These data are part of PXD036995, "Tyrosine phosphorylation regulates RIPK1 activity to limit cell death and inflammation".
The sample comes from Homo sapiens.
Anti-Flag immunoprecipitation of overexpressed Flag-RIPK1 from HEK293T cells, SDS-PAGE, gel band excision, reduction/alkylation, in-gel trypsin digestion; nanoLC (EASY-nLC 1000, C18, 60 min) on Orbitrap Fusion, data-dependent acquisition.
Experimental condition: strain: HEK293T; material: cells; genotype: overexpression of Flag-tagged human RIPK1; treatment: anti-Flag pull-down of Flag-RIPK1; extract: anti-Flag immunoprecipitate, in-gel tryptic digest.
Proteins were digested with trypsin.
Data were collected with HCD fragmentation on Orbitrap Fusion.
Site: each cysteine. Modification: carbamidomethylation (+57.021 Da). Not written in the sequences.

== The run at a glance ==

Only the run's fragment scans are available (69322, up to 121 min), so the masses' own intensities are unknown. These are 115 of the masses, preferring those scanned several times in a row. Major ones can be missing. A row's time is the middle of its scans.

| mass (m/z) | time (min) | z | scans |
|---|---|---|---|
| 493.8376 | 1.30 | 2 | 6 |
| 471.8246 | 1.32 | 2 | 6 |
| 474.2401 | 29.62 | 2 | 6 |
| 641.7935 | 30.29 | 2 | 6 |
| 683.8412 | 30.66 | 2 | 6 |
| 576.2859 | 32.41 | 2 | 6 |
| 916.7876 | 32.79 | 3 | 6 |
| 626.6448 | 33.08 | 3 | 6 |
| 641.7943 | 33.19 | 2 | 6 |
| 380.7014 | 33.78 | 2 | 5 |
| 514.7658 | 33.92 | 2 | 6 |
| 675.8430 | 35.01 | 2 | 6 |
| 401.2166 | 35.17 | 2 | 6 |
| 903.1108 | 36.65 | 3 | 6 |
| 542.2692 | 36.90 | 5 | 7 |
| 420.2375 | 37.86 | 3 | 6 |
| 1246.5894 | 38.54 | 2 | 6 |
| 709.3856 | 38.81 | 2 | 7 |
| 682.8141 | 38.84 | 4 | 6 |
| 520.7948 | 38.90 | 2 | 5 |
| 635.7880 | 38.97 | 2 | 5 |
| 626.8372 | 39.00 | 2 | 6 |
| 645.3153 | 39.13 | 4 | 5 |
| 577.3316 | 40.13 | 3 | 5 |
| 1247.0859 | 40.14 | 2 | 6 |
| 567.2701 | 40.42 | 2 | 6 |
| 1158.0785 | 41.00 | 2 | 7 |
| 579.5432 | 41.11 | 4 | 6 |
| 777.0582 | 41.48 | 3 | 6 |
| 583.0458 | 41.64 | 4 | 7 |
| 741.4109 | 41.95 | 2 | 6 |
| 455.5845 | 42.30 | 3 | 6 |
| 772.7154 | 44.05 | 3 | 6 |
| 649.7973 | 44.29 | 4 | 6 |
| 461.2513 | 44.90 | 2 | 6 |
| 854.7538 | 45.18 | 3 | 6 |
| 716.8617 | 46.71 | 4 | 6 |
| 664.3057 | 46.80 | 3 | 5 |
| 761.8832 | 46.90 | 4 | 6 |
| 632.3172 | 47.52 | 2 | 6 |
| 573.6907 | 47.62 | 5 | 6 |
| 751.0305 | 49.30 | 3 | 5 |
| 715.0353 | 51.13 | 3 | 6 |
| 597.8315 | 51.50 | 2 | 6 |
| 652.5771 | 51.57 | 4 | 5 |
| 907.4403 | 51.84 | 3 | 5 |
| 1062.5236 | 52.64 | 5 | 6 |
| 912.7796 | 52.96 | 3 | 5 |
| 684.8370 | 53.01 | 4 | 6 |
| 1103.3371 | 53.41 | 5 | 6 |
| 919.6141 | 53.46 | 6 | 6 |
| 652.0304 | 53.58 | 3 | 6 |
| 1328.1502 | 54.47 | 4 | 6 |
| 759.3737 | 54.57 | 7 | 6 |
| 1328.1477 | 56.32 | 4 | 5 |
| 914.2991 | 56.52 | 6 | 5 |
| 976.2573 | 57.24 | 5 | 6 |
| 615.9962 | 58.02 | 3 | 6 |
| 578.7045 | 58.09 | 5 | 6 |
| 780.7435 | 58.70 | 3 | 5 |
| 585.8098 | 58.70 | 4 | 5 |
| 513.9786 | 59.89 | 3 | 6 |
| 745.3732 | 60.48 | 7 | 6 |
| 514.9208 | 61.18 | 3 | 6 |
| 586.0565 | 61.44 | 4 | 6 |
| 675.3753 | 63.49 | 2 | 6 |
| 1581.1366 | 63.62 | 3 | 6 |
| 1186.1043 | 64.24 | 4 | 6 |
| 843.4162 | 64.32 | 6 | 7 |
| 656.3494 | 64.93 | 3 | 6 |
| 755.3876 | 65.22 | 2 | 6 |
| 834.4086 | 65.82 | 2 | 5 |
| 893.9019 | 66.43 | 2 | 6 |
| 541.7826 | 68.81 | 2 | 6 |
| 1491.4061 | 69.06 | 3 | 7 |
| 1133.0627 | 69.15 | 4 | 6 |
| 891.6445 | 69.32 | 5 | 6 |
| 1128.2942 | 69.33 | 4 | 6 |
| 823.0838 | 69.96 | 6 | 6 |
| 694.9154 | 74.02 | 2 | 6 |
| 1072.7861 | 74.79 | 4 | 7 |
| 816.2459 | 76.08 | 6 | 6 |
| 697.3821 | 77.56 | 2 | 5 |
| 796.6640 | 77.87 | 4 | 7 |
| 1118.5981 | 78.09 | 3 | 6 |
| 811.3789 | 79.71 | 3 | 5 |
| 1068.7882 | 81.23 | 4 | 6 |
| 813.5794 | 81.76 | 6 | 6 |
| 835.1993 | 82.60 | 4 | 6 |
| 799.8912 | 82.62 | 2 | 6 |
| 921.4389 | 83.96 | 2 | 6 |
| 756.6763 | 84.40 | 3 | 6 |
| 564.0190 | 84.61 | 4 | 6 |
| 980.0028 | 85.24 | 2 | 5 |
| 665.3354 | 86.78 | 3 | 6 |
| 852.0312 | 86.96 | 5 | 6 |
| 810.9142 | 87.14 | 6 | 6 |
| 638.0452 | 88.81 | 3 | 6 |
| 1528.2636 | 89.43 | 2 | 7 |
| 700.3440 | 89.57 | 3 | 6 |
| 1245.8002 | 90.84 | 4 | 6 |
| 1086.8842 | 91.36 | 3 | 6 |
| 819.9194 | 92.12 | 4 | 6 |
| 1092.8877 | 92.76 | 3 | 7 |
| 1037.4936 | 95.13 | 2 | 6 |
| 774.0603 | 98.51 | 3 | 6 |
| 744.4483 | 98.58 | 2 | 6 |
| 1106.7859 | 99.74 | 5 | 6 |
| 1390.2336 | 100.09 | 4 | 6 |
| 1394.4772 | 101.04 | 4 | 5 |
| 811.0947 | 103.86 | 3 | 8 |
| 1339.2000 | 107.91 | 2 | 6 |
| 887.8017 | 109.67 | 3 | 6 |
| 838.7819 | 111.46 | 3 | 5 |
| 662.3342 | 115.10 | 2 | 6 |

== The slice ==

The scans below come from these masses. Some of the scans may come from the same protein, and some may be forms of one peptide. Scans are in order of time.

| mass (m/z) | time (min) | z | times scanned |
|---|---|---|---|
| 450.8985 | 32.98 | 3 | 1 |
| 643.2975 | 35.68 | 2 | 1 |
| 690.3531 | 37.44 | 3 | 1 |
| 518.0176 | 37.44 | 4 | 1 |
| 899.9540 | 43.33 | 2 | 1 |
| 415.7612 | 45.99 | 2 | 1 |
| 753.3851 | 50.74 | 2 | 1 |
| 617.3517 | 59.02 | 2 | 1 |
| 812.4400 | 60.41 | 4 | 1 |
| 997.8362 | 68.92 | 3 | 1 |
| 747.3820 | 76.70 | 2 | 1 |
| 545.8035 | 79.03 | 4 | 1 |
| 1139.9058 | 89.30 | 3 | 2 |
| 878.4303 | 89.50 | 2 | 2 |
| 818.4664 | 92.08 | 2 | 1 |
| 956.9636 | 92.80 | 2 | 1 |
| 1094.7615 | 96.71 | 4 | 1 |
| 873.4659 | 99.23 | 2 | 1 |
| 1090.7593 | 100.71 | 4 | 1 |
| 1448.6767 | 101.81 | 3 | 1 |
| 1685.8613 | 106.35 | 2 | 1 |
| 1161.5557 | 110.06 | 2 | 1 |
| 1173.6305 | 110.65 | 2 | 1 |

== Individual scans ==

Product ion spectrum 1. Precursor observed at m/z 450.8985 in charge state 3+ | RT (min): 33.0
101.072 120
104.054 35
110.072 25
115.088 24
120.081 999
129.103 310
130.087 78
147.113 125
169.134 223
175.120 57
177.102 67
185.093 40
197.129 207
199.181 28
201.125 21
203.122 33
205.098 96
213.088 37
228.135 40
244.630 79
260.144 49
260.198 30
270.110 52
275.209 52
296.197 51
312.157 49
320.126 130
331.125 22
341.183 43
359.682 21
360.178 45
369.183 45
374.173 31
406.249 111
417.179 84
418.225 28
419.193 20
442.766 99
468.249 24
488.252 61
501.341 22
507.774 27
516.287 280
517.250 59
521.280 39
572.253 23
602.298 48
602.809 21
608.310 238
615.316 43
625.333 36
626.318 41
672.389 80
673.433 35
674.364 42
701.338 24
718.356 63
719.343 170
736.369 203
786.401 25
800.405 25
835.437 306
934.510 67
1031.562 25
Fragment matches: imm. Q at 101.072; imm. M at 104.054; y1-H2O at 129.103; y1-NH3 at 130.087; y1 at 147.113; b3 at 320.126; b4 at 417.179; y10-NH3(2+) at 507.774; y10(2+) at 516.287; y6-NH3 at 674.364; y9 at 934.510; y10 at 1031.562
Call: STMPGSVGPQVYK
Posterior probability: 0.85
Source protein: Delta-sarcoglycan (SGCD, Q92629)

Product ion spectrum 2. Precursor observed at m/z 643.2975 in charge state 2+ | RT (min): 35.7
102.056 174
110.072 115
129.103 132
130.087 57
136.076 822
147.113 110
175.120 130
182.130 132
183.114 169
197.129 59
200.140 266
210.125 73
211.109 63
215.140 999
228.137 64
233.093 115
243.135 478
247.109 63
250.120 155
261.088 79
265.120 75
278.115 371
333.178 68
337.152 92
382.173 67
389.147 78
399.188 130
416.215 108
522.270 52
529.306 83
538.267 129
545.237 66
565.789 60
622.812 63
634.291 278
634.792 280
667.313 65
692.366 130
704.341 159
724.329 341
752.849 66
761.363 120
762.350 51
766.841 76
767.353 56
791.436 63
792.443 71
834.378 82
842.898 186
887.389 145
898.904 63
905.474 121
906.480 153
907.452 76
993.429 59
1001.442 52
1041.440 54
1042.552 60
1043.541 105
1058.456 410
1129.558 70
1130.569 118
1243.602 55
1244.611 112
Fragment matches: imm. E at 102.056; imm. Y at 136.076; y1 at 175.120; a3 at 200.140; b3-H2O at 210.125; b3 at 228.137; precursor-H2O(2+) at 634.291; precursor-NH3(2+) at 634.792; y9-NH3 at 1041.440; y9 at 1058.456
Call: GAVYADSGNFER
Posterior probability: 0.60
Source protein: Protein fem-1 homolog A (FEM1A, Q9BSK4), if the peptide is right

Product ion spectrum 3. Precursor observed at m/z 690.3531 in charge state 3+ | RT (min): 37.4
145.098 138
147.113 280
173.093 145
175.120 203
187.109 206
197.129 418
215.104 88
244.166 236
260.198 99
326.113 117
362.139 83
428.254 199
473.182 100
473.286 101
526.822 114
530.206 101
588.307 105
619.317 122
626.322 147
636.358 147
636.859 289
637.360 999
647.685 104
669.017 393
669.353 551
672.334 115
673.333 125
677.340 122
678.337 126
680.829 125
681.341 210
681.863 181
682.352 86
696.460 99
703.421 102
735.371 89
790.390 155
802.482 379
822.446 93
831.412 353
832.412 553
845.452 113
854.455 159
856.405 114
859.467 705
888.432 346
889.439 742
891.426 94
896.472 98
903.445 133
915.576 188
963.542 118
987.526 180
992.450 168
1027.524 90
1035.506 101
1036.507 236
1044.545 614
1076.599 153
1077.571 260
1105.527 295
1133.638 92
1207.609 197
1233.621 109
Fragment matches: y1 at 147.113; a2 at 187.109; b2 at 215.104; y2 at 260.198; b3 at 362.139; y9(2+) at 526.822; precursor-CH4SO(3+) at 669.017; precursor-CH4SO(3+) M+1 at 669.353; y6 at 703.421; y7 at 802.482; y15-H2O(2+) at 845.452; y15(2+) at 854.455; y8 at 915.576
Call: DVM[Oxidation]KEM[Oxidation]GGHHIVALCVLK
Posterior probability: 0.90
Source protein: Hypoxanthine-guanine phosphoribosyltransferase (HPRT1, P00492)
Probably mixed in: GGGGNFGPGPGSNFR, charge 2, m/z 689.32; its peaks: y1 at 175.120; y6 at 677.340; y8 at 831.412; y9 at 888.432; y10 at 1035.506

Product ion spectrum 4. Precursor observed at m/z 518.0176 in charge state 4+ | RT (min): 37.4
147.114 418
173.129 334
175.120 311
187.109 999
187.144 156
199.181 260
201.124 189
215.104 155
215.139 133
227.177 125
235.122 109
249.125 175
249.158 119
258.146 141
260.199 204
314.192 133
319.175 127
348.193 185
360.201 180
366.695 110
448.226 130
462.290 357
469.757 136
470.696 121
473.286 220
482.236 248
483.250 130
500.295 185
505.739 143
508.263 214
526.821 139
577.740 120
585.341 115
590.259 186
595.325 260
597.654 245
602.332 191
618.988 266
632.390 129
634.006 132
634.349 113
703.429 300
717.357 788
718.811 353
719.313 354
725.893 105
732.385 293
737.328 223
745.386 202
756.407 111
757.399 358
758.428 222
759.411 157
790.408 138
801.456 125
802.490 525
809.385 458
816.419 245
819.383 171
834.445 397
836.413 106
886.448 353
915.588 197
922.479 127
Same neutral mass as scan 3, at another charge and at about the same time. The peaks in common include that scan's b2, y1, y2, y6, y7, y8 and y9(2+).
Fragment matches: y1 at 147.114; a2 at 187.109; b2 at 215.104; y2 at 260.199; y9(2+) at 526.821; b10(2+) at 577.740; y16(3+) at 618.988; y5 at 632.390; y6 at 703.429; y13(2+) at 725.893; y14(2+) at 790.408; y7 at 802.490; y8 at 915.588
Call: DVM[Oxidation]KEM[Oxidation]GGHHIVALCVLK
Posterior probability: 0.99
Source protein: Hypoxanthine-guanine phosphoribosyltransferase (HPRT1, P00492)

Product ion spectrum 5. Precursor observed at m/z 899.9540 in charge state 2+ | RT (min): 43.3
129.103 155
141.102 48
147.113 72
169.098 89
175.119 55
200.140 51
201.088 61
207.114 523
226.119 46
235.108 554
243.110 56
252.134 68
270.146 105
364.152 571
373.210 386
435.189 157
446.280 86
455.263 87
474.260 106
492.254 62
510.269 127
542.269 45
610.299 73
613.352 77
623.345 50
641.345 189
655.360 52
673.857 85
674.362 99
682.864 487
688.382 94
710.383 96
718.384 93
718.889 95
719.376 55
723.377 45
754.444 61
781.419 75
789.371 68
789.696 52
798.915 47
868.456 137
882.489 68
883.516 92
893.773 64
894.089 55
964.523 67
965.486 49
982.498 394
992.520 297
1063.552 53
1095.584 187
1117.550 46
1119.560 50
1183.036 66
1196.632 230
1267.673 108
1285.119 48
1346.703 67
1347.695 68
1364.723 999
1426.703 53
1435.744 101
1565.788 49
Fragment matches: y1-H2O at 129.103; int. AP-CO at 141.102; y1 at 147.113; int. AP at 169.098; int. EA at 201.088; a2 at 207.114; b2 at 235.108; int. PAT-H2O at 252.134; int. PAT at 270.146; b3 at 364.152; y3 at 373.210; b4 at 435.189; y4-H2O at 492.254; y4 at 510.269; y13-H2O(2+) at 673.857; y13-H2O(2+) M+1 at 674.362; y13(2+) at 682.864; y6 at 710.383; y14(2+) at 718.384; y14(2+) M+1 at 718.889; y7 at 781.419; y8 at 868.456; y9 at 982.498; y10 at 1095.584; y11 at 1196.632; y12 at 1267.673; y13-H2O at 1346.703; y13-NH3 at 1347.695; y13 at 1364.723; b14 at 1426.703
Call: SFEAPATINSASLHPEK
Posterior probability: 0.99
Source protein: Serine-threonine kinase receptor-associated protein (STRAP, Q9Y3F4)

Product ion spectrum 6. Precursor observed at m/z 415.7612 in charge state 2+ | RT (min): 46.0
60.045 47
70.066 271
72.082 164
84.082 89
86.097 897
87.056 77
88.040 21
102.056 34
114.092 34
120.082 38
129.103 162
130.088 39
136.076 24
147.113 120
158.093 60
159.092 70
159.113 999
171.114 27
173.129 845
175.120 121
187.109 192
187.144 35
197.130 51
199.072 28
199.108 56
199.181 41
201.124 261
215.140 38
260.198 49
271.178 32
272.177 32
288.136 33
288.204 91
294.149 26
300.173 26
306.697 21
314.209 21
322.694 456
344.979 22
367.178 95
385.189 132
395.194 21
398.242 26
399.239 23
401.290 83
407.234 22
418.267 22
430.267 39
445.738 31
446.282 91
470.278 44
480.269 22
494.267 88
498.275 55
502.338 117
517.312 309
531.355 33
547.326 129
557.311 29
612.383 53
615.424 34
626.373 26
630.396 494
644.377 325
Fragment matches: a1 at 60.045; imm. L/I at 86.097; y1-NH3 at 158.093; a2 at 173.129; y1 at 175.120; int. LT-CO at 187.144; int. LT-H2O at 197.130; b2 at 201.124; int. LT at 215.140; y2-NH3 at 271.178; y2 at 288.204; y5-H2O(2+) at 306.697; b3 at 314.209; y3-NH3 at 399.239; y4 at 517.312; y5-H2O at 612.383; y5 at 630.396
Call: SLLTQLR
Posterior probability: 0.75
Source protein: 2-aminoethanethiol dioxygenase (ADO, Q96SZ5), if the peptide is right

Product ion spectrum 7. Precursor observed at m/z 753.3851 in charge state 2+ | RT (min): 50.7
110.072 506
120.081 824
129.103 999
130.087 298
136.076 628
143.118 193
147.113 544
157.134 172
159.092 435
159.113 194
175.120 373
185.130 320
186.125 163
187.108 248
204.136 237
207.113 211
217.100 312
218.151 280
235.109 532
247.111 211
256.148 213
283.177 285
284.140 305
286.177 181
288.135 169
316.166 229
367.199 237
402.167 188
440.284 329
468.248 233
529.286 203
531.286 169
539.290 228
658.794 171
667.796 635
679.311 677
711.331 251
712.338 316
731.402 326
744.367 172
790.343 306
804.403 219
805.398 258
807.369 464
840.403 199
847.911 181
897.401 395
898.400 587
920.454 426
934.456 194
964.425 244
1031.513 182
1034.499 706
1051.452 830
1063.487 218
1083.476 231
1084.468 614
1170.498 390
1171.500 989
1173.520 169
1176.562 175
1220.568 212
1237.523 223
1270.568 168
Fragment matches: y1-H2O at 129.103; y1-NH3 at 130.087; y1 at 147.113; a2 at 157.134; imm. W at 159.092; b2 at 185.130; b3 at 286.177; y6 at 679.311; precursor-H2O(2+) at 744.367; y7-NH3 at 790.343; y7 at 807.369; y8 at 920.454; y9 at 1034.499; y10 at 1220.568
Call: LATWNLQGCSVEK
Posterior probability: 0.90
Source protein: Endonuclease/exonuclease/phosphatase family domain-containing protein 1 (EEPD1, Q7L9B9)
Probably mixed in: FSVSGEGEGDATYGK, charge 2, m/z 752.34; its peaks: y2 at 204.136; b2 at 235.109; y3 at 367.199; y4 at 468.248; y7 at 711.331; y9 at 897.401; y12 at 1170.498

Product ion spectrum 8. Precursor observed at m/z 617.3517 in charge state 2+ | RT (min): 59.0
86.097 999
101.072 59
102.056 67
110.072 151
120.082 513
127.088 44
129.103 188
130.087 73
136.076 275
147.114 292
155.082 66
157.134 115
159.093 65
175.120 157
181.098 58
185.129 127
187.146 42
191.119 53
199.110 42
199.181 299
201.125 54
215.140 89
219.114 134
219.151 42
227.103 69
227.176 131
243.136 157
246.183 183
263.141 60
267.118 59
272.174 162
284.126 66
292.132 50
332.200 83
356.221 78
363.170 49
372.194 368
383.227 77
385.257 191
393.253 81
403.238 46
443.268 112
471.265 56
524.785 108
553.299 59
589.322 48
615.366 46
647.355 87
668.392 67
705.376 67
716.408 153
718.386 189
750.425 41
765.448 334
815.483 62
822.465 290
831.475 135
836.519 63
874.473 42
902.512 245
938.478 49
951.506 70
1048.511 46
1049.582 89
Fragment matches: imm. L/I at 86.097; imm. F at 120.082; a2 at 157.134; y1 at 175.120; b2 at 185.129; b3 at 332.200; y5 at 615.366; y6 at 716.408; y7 at 815.483; y8 at 902.512; y9 at 1049.582
Call: LAFSVTNNVIR
Posterior probability: 0.99
Source protein: Nucleoporin NUP188 (NUP188, Q5SRE5)

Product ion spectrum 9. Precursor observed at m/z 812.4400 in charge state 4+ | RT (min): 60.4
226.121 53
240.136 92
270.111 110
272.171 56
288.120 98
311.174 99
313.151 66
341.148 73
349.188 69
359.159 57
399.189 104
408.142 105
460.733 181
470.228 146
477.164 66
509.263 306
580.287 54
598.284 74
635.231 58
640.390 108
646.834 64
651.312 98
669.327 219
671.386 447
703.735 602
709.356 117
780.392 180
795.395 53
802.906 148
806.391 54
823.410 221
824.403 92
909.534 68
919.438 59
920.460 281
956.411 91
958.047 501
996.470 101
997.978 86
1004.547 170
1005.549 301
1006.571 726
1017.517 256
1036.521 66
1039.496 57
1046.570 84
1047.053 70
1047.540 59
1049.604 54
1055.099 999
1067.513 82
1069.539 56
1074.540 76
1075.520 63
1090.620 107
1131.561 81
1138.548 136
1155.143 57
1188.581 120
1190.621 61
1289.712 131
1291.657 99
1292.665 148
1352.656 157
Fragment matches: int. PQ at 226.121; int. AAP at 240.136; b3-H2O at 270.111; y5(2+) at 272.171; b3 at 288.120; int. AAPA at 311.174; b4-H2O at 341.148; b4 at 359.159; int. PTAE at 399.189; int. PTAEA at 470.228; b7 at 598.284; y6 at 640.390; b8-H2O at 651.312; b8 at 669.327; y19(3+) at 671.386; y20(3+) at 703.735; y17(2+) at 909.534; b11-H2O at 920.460; y18(2+) at 958.047; y19(2+) at 1006.571; y10 at 1049.604; y20(2+) at 1055.099; b12 at 1067.513; y21(2+) at 1090.620; b13 at 1138.548; y22(2+) at 1155.143; y25(2+) at 1289.712
Call: ESAAPAAAPTAEAPPPSVVTRPEPQALPSPAIR
Posterior probability: 0.90
Source protein: Probable ATP-dependent RNA helicase DDX17 (DDX17, Q92841)

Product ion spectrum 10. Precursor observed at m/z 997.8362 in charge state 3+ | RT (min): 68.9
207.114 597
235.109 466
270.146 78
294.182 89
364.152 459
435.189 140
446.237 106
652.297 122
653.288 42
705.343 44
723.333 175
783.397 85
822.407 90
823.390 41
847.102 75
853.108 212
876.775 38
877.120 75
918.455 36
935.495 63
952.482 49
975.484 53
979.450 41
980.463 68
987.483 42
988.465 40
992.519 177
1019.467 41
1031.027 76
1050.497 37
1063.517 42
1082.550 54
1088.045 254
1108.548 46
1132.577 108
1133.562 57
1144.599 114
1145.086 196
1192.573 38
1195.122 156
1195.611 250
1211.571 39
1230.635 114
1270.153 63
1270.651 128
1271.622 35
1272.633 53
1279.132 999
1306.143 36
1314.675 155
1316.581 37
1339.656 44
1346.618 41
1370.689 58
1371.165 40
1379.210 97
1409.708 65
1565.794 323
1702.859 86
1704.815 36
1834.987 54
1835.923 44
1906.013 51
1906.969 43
Against scan 5, the neutral mass is about 1192.59 Da heavier. Recurring here: that scan's b2, b3 and b4. Shifted by that mass, divided by the ion's charge: that scan's y3 to 1565.794 (y14 here), y4 to 1702.859 (y15 here), y13(2+) to 1279.132 (y24(2+) here), y14(2+) to 1314.675 (y25(2+) here).
Fragment matches: a2 at 207.114; b2 at 235.109; int. PAT at 270.146; y2 at 294.182; b3 at 364.152; b4 at 435.189; y6 at 652.297; b14-NH3(2+) at 705.343; y7 at 723.333; y14(2+) at 783.397; y8 at 822.407; y9-NH3 at 918.455; y9 at 935.495; y18(2+) at 987.483; y19(2+) at 1031.027; y10 at 1082.550; y20(2+) at 1088.045; y21(2+) at 1144.599; y22(2+) at 1195.122; y11 at 1211.571; y23(2+) at 1230.635; y24-H2O(2+) at 1270.153; y24-NH3(2+) at 1270.651; b13-H2O at 1271.622; b13-NH3 at 1272.633; y24(2+) at 1279.132; y25-NH3(2+) at 1306.143; y25(2+) at 1314.675; y26-NH3(2+) at 1370.689; y26(2+) at 1379.210; y14 at 1565.794; y15 at 1702.859
Call: SFEAPATINSASLHPEKEFLVAGGEDFK
Posterior probability: 0.99
Source protein: Serine-threonine kinase receptor-associated protein (STRAP, Q9Y3F4)

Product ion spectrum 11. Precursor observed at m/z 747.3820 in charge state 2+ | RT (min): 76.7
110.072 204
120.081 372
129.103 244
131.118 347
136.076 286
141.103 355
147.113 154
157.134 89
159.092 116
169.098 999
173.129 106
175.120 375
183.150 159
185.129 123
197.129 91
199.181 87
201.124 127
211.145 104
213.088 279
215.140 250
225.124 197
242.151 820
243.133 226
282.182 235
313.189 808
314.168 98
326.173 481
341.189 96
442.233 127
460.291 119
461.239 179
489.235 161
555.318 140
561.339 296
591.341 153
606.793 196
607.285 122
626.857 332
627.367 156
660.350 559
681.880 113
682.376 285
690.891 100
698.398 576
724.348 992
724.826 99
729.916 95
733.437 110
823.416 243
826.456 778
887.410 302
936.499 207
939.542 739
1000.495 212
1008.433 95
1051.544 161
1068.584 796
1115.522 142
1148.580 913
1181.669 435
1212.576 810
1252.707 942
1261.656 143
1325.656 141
Fragment matches: imm. F at 120.081; imm. Y at 136.076; a2 at 141.103; b2 at 169.098; y1 at 175.120; b3 at 282.182; int. LPD at 326.173; int. PDLY at 489.235; y10(2+) at 606.793; y6-CH4SO at 660.350; y6 at 724.348; y7-CH4SO at 823.416; y7 at 887.410; y8-CH4SO at 936.499; y8 at 1000.495; y9 at 1115.522; y10-CH4SO at 1148.580; y10 at 1212.576; y11-CH4SO at 1261.656; y11 at 1325.656
Call: APLPDLYPFGTM[Oxidation]R
Posterior probability: 0.99
Source protein: Probable ATP-dependent RNA helicase DDX17 (DDX17, Q92841)

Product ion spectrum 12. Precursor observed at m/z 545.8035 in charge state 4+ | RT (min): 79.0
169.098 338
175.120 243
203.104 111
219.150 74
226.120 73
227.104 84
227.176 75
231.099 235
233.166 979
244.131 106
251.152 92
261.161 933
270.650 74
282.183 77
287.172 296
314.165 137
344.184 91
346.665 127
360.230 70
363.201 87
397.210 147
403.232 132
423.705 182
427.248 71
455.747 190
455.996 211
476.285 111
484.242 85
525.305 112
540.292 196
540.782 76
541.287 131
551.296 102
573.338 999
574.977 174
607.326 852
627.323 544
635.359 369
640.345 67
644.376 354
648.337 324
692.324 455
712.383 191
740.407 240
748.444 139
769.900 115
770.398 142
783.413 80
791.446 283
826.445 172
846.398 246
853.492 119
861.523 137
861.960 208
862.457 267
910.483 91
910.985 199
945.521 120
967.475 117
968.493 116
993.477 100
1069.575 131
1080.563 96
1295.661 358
Fragment matches: int. PA at 169.098; y1 at 175.120; int. ET-CO at 203.104; int. PE at 227.104; int. LL at 227.176; int. ET at 231.099; a2 at 233.166; int. DK at 244.131; int. HL at 251.152; b2 at 261.161; y4(2+) at 270.650; int. PAL at 282.183; y5(2+) at 314.165; b3 at 360.230; int. PALD at 397.210; y3 at 403.232; y7(2+) at 427.248; y16(4+) at 455.747; y16(4+) M+1 at 455.996; int. PALDK at 525.305; y4 at 540.292; y14(3+) at 551.296; y15(3+) at 574.977; y16(3+) at 607.326; y5 at 627.323; y17(3+) at 640.345; y11(2+) at 648.337; y12(2+) at 712.383; y6 at 740.407; y13(2+) at 769.900; y13(2+) M+1 at 770.398; y14(2+) at 826.445; y7 at 853.492; y15(2+) at 861.960; y15(2+) M+1 at 862.457; y16(2+) at 910.483; y16(2+) M+1 at 910.985; b17(2+) at 945.521; y9 at 1069.575; y11 at 1295.661
Call: LFVPALDKPETDLLSHLDR via the M+1 peak
Posterior probability: 0.90

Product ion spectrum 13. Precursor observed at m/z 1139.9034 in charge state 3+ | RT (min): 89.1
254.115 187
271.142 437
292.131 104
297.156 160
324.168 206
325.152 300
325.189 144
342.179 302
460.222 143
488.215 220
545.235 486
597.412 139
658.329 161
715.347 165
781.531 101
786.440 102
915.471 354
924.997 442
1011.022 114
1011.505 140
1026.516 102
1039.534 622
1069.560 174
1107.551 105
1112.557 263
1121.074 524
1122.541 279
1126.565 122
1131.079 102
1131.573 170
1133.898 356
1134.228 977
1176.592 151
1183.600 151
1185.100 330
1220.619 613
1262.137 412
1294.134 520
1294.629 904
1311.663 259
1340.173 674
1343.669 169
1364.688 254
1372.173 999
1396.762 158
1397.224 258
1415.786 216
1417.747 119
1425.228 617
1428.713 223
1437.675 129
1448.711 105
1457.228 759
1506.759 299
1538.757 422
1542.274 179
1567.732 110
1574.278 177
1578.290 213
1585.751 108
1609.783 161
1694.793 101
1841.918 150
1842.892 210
Fragment matches: b3-NH3 at 254.115; b3 at 271.142; int. QY at 292.131; b4-H2O at 324.168; b4-NH3 at 325.152; b4 at 342.179; b5-NH3 at 488.215; b6-NH3 at 545.235; y5 at 597.412; b7-NH3 at 658.329; b8-NH3 at 715.347; y7 at 781.531; y13(2+) at 786.440; y15(2+) at 924.997; y17(2+) at 1011.022; y18(2+) at 1039.534; y19-NH3(2+) at 1112.557; y19(2+) at 1121.074; precursor-H2O(3+) at 1133.898; precursor-NH3(3+) at 1134.228; y20-NH3(2+) at 1176.592; y20(2+) at 1185.100; y21(2+) at 1220.619; y22-CH4SO(2+) at 1262.137; y22(2+) at 1294.134; y22(2+) M+1 at 1294.629; y23-CH4SO(2+) at 1311.663; y24-CH4SO(2+) at 1340.173; y23(2+) at 1343.669; y24(2+) at 1372.173; y12 at 1415.786; y26-CH4SO(2+) at 1425.228; y25(2+) at 1428.713; b15-NH3 at 1437.675; y26-NH3(2+) at 1448.711; y26(2+) at 1457.228; y27-CH4SO(2+) at 1506.759; y27(2+) at 1538.757; y28-CH4SO(2+) at 1542.274; y28(2+) at 1574.278; y29(2+) at 1609.783
Call: QAAAYGLGVM[Oxidation]AQYGGDNYRPFCTEALPLLVR
Posterior probability: 0.99
Source protein: Importin-5 (IPO5, O00410)

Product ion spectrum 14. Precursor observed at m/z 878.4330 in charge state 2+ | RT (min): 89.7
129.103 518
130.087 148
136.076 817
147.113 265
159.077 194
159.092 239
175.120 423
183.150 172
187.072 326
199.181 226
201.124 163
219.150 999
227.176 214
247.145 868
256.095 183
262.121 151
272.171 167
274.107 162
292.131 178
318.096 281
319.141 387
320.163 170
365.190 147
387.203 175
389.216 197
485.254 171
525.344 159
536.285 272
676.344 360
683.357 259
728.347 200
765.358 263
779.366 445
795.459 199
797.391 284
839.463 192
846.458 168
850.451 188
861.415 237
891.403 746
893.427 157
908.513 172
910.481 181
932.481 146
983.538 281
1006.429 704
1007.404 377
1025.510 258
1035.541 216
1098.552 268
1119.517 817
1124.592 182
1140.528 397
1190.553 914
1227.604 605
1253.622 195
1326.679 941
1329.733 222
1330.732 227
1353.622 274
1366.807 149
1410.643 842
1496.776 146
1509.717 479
Fragment matches: imm. Y at 136.076; y1 at 175.120; a2 at 219.150; b2 at 247.145; int. GYA at 292.131; int. VGY at 320.163; y3 at 485.254; y5 at 728.347; y6 at 891.403; y7 at 1006.429; y8 at 1119.517; y9 at 1190.553; y10 at 1353.622; y11 at 1410.643; y12 at 1509.717
Call: FVVGYALDYNEYFR
Posterior probability: 0.99
Source protein: Hypoxanthine-guanine phosphoribosyltransferase (HPRT1, P00492) (or a close relative)

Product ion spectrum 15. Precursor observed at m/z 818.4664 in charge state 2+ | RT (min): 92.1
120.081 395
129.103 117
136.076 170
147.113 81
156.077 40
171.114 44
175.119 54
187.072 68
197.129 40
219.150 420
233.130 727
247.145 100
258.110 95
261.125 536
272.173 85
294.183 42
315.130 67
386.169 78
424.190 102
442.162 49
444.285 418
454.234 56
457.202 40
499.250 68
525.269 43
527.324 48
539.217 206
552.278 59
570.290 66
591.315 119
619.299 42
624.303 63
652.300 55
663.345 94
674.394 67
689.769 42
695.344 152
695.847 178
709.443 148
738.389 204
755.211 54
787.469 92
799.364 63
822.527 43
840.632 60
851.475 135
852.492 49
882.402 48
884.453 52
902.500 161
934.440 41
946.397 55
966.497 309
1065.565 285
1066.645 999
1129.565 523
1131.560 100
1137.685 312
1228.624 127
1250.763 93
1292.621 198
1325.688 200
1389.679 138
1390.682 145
Fragment matches: imm. F at 120.081; y1 at 175.119; b3 at 258.110; y2 at 272.173; int. GEQ at 315.130; b4 at 386.169; b5 at 499.250; b6-H2O at 552.278; b6 at 570.290; y6 at 709.443; y7 at 822.527; y9 at 1066.645; y10 at 1137.685; y11 at 1250.763
Call: AGEQLAPFLPQLVPR
Posterior probability: 0.99
Source protein: Proteasome adapter and scaffold protein ECM29 (ECPAS, Q5VYK3)
Probably mixed in: FVPYYDLFM[Oxidation]PSLK, charge 2, m/z 818.41; its peaks: y1 at 147.113; b2 at 247.145; y4 at 444.285; y5 at 591.315; y6 at 738.389; y7 at 851.475; y8 at 966.497; y9 at 1129.565; y10 at 1292.621; y11 at 1389.679

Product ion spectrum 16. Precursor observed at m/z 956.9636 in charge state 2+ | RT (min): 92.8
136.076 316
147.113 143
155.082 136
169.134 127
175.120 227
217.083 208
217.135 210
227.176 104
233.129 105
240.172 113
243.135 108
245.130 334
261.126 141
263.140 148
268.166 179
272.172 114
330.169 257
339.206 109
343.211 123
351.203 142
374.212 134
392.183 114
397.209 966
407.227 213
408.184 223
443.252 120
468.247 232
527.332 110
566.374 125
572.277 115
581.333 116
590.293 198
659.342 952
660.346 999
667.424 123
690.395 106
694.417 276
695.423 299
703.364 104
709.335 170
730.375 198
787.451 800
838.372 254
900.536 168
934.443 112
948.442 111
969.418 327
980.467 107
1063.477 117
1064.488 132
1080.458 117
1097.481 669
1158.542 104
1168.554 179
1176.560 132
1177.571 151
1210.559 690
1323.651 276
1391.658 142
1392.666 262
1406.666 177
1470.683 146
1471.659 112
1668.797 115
Fragment matches: y1 at 175.120; b2 at 217.083; b3 at 330.169; int. LLM[Oxidation] at 374.212; b4 at 443.252; b5-H2O at 572.277; b5 at 590.293; b6 at 703.364; y6 at 709.335; y7 at 838.372; precursor-NH3(2+) at 948.442; y8 at 969.418; y9-NH3 at 1080.458; y9 at 1097.481; y10 at 1210.559; y11 at 1323.651; y12 at 1470.683
Call: SELLM[Oxidation]IIQMETQSSMR
Posterior probability: 0.99
Source protein: Importin-5 (IPO5, O00410)

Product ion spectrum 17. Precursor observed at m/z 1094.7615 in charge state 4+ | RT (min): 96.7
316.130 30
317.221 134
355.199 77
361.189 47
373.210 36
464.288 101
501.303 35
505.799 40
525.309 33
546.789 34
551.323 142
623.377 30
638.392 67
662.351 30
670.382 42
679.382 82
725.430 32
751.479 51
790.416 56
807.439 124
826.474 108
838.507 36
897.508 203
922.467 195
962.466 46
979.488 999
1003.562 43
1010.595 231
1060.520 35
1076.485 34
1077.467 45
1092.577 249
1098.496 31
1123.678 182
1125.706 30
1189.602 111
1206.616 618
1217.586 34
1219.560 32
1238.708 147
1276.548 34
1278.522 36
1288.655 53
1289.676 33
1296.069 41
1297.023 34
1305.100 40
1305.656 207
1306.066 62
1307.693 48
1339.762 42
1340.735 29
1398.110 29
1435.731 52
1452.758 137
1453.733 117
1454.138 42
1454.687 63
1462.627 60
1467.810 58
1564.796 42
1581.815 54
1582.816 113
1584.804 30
Fragment matches: int. WE at 316.130; y3 at 317.221; b4-H2O at 355.199; int. FVN at 361.189; b4 at 373.210; y4 at 464.288; b5 at 501.303; b10(2+) at 505.799; y10(2+) at 546.789; y5 at 551.323; int. PEVALL at 623.377; y6-NH3 at 662.351; b13(2+) at 670.382; y6 at 679.382; y7-NH3 at 790.416; y7 at 807.439; b8 at 826.474; b9 at 897.508; y8 at 922.467; y9-NH3 at 962.466; y9 at 979.488; b10 at 1010.595; y19-H2O(2+) at 1076.485; y10 at 1092.577; b11 at 1123.678; y11-NH3 at 1189.602; y11 at 1206.616; b12 at 1238.708; b23(2+) at 1276.548; y12-NH3 at 1288.655; b24-H2O(2+) at 1296.069; b13 at 1339.762; b25(2+) at 1398.110; y13-NH3 at 1435.731; y13 at 1452.758; b26-NH3(2+) at 1454.138; b26(2+) at 1462.627; b14 at 1467.810; y14 at 1581.815
Call: TASIKPEVALLDTQDM[Oxidation]ENM[Oxidation]SDDDGWEFVNLGDQQSFGIK
Posterior probability: 0.99
Source protein: Importin-5 (IPO5, O00410)

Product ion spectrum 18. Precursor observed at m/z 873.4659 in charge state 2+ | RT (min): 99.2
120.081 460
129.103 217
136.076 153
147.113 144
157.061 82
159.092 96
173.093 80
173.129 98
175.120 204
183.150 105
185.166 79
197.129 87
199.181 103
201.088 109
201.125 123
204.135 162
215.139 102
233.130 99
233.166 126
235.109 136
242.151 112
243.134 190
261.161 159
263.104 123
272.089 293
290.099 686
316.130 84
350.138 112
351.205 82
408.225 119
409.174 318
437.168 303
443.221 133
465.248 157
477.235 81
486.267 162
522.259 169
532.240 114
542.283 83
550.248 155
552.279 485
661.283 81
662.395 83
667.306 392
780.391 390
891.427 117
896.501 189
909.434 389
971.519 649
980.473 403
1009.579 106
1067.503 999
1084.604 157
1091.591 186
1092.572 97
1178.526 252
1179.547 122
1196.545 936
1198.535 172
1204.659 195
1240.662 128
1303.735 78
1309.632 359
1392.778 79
Fragment matches: y1-H2O at 129.103; y1 at 147.113; imm. W at 159.092; a2 at 173.093; b2 at 201.088; b4 at 443.221; b5 at 542.283; y10 at 1091.591; y11 at 1204.659; y12 at 1303.735
Call: AEIEVLTDSWLGTALK
Posterior probability: 0.90
Source protein: Protein phosphatase EYA3 (EYA3, Q99504)

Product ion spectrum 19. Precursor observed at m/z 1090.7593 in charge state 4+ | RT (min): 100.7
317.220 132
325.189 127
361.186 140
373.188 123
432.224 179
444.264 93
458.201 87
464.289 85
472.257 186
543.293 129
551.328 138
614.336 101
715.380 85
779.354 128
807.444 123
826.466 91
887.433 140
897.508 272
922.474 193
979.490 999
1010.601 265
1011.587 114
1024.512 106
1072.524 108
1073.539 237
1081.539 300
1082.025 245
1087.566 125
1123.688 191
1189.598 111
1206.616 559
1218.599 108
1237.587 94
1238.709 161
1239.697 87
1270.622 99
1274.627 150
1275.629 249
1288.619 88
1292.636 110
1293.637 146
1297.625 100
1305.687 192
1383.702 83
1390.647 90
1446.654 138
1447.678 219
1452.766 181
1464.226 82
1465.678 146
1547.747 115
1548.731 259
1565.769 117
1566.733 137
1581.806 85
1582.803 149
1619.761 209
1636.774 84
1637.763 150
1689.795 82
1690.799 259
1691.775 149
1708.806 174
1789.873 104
Fragment matches: y3 at 317.220; y4 at 464.289; y5 at 551.328; y7 at 807.444; b8 at 826.466; b9 at 897.508; y8 at 922.474; y9 at 979.490; b10 at 1010.601; b11 at 1123.688; y11-NH3 at 1189.598; y11 at 1206.616; b12 at 1238.709; y12 at 1305.687; y13 at 1452.766; y14 at 1581.806; y14 M+1 at 1582.803
Call: TASIKPEVALLDTQDM[Oxidation]ENMSDDDGWEFVNLGDQQSFGIK
Posterior probability: 0.50
Also possible: TASIKPEVALLDTQDMENM[Oxidation]SDDDGWEFVNLGDQQSFGIK [0.40]
The site of the modification is ambiguous.
Source protein: Importin-5 (IPO5, O00410)

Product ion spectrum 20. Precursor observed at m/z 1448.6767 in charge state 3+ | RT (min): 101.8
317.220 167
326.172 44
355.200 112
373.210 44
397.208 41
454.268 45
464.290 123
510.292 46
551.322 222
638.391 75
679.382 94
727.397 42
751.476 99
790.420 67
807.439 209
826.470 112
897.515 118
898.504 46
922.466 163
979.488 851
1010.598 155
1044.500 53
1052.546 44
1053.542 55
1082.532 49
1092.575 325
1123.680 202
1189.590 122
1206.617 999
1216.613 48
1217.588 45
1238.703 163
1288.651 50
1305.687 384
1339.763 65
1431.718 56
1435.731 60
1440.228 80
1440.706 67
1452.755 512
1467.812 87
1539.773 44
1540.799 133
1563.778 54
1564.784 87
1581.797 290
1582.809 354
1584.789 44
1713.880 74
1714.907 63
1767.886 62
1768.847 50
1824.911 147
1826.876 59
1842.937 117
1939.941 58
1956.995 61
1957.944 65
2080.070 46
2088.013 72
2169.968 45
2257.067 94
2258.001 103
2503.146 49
Compared with scan 17, the neutral mass is about 32.01 Da lighter. The peaks in common include that scan's y6, y7, y8, y9, y10, y11, y13 and y14.
Fragment matches: y3 at 317.220; int. PEV at 326.172; b4-H2O at 355.200; b4 at 373.210; int. PEVA at 397.208; int. KPEV at 454.268; y4 at 464.290; int. PEVAL at 510.292; y5 at 551.322; y6 at 679.382; b7 at 727.397; y7-NH3 at 790.420; y7 at 807.439; b8 at 826.470; b9 at 897.515; y8 at 922.466; y9 at 979.488; b10 at 1010.598; b19(2+) at 1044.500; y10 at 1092.575; b11 at 1123.680; y11-NH3 at 1189.590; y11 at 1206.617; b12 at 1238.703; y12-NH3 at 1288.651; y12 at 1305.687; b13 at 1339.763; y13-NH3 at 1435.731; y13 at 1452.755; b14 at 1467.812; y14-H2O at 1563.778; y14-NH3 at 1564.784; y14 at 1581.797; y14 M+1 at 1582.809; b16 at 1713.880; y15 at 1767.886; y16 at 1824.911; b17 at 1842.937; y17 at 1939.941; b19 at 2088.013; y19 at 2169.968
Call: TASIKPEVALLDTQDMENMSDDDGWEFVNLGDQQSFGIK
Posterior probability: 0.99
Source protein: Importin-5 (IPO5, O00410)

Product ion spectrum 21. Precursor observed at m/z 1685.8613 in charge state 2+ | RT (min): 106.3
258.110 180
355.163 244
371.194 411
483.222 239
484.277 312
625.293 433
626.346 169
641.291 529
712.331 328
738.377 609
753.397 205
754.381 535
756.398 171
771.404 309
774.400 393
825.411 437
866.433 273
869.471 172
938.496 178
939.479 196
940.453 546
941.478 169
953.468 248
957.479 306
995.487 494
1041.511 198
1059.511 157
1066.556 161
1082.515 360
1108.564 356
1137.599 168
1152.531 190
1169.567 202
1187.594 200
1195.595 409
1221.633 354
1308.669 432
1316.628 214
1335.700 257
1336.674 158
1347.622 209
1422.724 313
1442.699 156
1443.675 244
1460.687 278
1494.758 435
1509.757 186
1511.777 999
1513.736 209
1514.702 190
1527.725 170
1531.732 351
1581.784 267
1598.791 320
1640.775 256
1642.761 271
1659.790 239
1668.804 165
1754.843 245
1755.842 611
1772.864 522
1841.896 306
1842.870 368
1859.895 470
Fragment matches: int. EQ at 258.110; int. PEQ at 355.163; int. IQE at 371.194; int. PEQQ at 483.222; int. IQEL at 484.277; int. PEQQAA at 625.293; b7-NH3 at 641.291; b8-H2O at 753.397; b8-NH3 at 754.381; y7-H2O at 756.398; b8 at 771.404; y7 at 774.400; y8-H2O at 869.471; b9-H2O at 939.479; b9-NH3 at 940.453; b9 at 957.479; b10-NH3 at 1041.511; b11-H2O at 1169.567; b12 at 1347.622; b13-H2O at 1442.699; b13-NH3 at 1443.675; b13 at 1460.687; y14-NH3 at 1494.758; y14 at 1511.777; b14-H2O at 1513.736; b14-NH3 at 1514.702; b14 at 1531.732; y15-NH3 at 1581.784; y15 at 1598.791; b15-NH3 at 1642.761; b15 at 1659.790; b16-H2O at 1754.843; b16-NH3 at 1755.842; b16 at 1772.864; b17-H2O at 1841.896; b17-NH3 at 1842.870; b17 at 1859.895
Call: QVQTSGGLWTECIAQLSPEQQAAIQELLNSA
Posterior probability: 0.90
Source protein: Importin-5 (IPO5, O00410)

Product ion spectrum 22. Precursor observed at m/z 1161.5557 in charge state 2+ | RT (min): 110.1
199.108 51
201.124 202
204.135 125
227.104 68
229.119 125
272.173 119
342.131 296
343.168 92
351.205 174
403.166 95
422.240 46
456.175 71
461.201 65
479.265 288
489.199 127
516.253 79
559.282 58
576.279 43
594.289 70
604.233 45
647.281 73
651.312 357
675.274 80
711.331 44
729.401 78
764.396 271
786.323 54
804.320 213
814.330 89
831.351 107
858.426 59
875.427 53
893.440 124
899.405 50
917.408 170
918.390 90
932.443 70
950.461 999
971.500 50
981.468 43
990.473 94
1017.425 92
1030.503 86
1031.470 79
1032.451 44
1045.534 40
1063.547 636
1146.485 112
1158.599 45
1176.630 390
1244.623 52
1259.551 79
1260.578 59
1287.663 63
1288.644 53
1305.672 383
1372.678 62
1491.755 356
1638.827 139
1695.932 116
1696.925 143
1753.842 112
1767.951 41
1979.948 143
Fragment matches: int. PE-CO at 199.108; a2 at 201.124; y2 at 204.135; int. PE at 227.104; b2 at 229.119; int. PED at 342.131; b3 at 343.168; y3 at 351.205; y4 at 422.240; int. NPED at 456.175; y5 at 479.265; int. PEDF at 489.199; y6-H2O at 576.279; y6 at 594.289; y7 at 651.312; y8 at 764.396; int. PEDFWE at 804.320; b7-NH3 at 814.330; b7 at 831.351; y9-H2O at 875.427; y9 at 893.440; y10-H2O at 932.443; y10 at 950.461; y18-H2O(2+) at 981.468; y18(2+) at 990.473; b8 at 1017.425; y11-H2O at 1045.534; y11 at 1063.547; b9 at 1146.485; y12-H2O at 1158.599; y12 at 1176.630; b10 at 1259.551; y13-H2O at 1287.663; y13-NH3 at 1288.644; y13 at 1305.672; y14 at 1491.755; y15 at 1638.827; y16 at 1753.842; y18 at 1979.948
Call: DLNPEDFWEIIGELGDGAFGK
Posterior probability: 0.99
Source protein: STE20-like serine/threonine-protein kinase (SLK, Q9H2G2)

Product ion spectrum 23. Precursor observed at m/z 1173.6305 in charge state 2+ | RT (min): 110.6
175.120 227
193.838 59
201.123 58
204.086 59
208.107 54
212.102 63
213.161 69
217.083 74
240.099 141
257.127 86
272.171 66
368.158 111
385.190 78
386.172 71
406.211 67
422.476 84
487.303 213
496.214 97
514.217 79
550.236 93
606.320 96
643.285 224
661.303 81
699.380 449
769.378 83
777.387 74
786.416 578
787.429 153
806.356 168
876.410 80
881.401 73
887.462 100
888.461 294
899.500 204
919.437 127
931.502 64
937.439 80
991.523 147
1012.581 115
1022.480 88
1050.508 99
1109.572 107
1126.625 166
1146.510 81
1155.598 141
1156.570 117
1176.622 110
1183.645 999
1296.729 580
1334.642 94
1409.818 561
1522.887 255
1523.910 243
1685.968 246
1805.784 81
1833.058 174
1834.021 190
Fragment matches: y1 at 175.120; int. LS at 201.123; b2-H2O at 240.099; int. QQ at 257.127; b3-H2O at 368.158; b3 at 386.172; y4 at 487.303; b4-H2O at 496.214; b5-H2O at 643.285; b5 at 661.303; y6 at 699.380; y7-NH3 at 769.378; y7 at 786.416; b6-H2O at 806.356; y8 at 899.500; b7-H2O at 919.437; b7 at 937.439; y9 at 1012.581; y10 at 1126.625; y11 at 1183.645; y12 at 1296.729; y13 at 1409.818; y14 at 1522.887; y15 at 1685.968; y16 at 1833.058
Call: EQQQFYLLLGNLLSPDNVVR
Posterior probability: 0.99
Source protein: Importin-5 (IPO5, O00410)

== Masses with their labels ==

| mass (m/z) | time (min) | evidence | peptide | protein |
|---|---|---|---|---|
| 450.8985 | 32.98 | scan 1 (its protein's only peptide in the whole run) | STMPGSVGPQVYK | SGCD (rests on one peptide) |
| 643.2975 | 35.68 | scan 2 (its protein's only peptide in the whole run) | GAVYADSGNFER (uncertain) | FEM1A, if the peptide is right (rests on one peptide) |
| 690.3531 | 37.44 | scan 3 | DVM[Oxidation]KEM[Oxidation]GGHHIVALCVLK | HPRT1 |
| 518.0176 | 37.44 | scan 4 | DVM[Oxidation]KEM[Oxidation]GGHHIVALCVLK | HPRT1 |
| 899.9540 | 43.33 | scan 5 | SFEAPATINSASLHPEK | STRAP |
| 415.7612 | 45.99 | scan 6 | SLLTQLR (uncertain) | ADO, if the peptide is right |
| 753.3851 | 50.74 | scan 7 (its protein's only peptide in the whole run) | LATWNLQGCSVEK | EEPD1 (rests on one peptide) |
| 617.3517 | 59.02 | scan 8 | LAFSVTNNVIR | NUP188 |
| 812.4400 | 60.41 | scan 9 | ESAAPAAAPTAEAPPPSVVTRPEPQALPSPAIR | DDX17 |
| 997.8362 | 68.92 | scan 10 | SFEAPATINSASLHPEKEFLVAGGEDFK | STRAP |
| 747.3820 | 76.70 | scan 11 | APLPDLYPFGTM[Oxidation]R | DDX17 |
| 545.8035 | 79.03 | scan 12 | LFVPALDKPETDLLSHLDR via the M+1 peak | - |
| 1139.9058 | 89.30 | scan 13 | QAAAYGLGVM[Oxidation]AQYGGDNYRPFCTEALPLLVR | IPO5 |
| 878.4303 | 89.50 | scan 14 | FVVGYALDYNEYFR | HPRT1 (or a close relative) |
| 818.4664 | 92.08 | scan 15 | AGEQLAPFLPQLVPR | ECPAS |
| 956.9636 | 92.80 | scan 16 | SELLM[Oxidation]IIQMETQSSMR | IPO5 |
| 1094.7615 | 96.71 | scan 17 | TASIKPEVALLDTQDM[Oxidation]ENM[Oxidation]SDDDGWEFVNLGDQQSFGIK | IPO5 |
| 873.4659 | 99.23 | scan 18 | AEIEVLTDSWLGTALK | EYA3 |
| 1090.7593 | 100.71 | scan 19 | TASIKPEVALLDTQDM[Oxidation]ENMSDDDGWEFVNLGDQQSFGIK (site uncertain) | IPO5 |
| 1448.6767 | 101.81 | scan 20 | TASIKPEVALLDTQDMENMSDDDGWEFVNLGDQQSFGIK | IPO5 |
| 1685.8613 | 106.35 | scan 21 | QVQTSGGLWTECIAQLSPEQQAAIQELLNSA | IPO5 |
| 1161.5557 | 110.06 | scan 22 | DLNPEDFWEIIGELGDGAFGK | SLK |
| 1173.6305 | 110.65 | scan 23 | EQQQFYLLLGNLLSPDNVVR | IPO5 |

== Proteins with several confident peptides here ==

- Scans 3, 4 and 14: 2 peptides of Hypoxanthine-guanine phosphoribosyltransferase (HPRT1, P00492). These scans cover residues 52-69 and 187-200 of its 218 residues. 1 of the peptides could also come from a close relative.
- Scans 5 and 10: 2 peptides of Serine-threonine kinase receptor-associated protein (STRAP, Q9Y3F4). These scans cover residues 219-246 of its 350 residues.
- Scans 9 and 11: 2 peptides of Probable ATP-dependent RNA helicase DDX17 (DDX17, Q92841). These scans cover residues 36-81 of its 729 residues.
- Scans 13, 16, 17, 19, 20, 21 and 23: 5 peptides of Importin-5 (IPO5, O00410). These scans cover residues 7-26, 91-106, 633-671, 923-953 and 1067-1097 of its 1097 residues.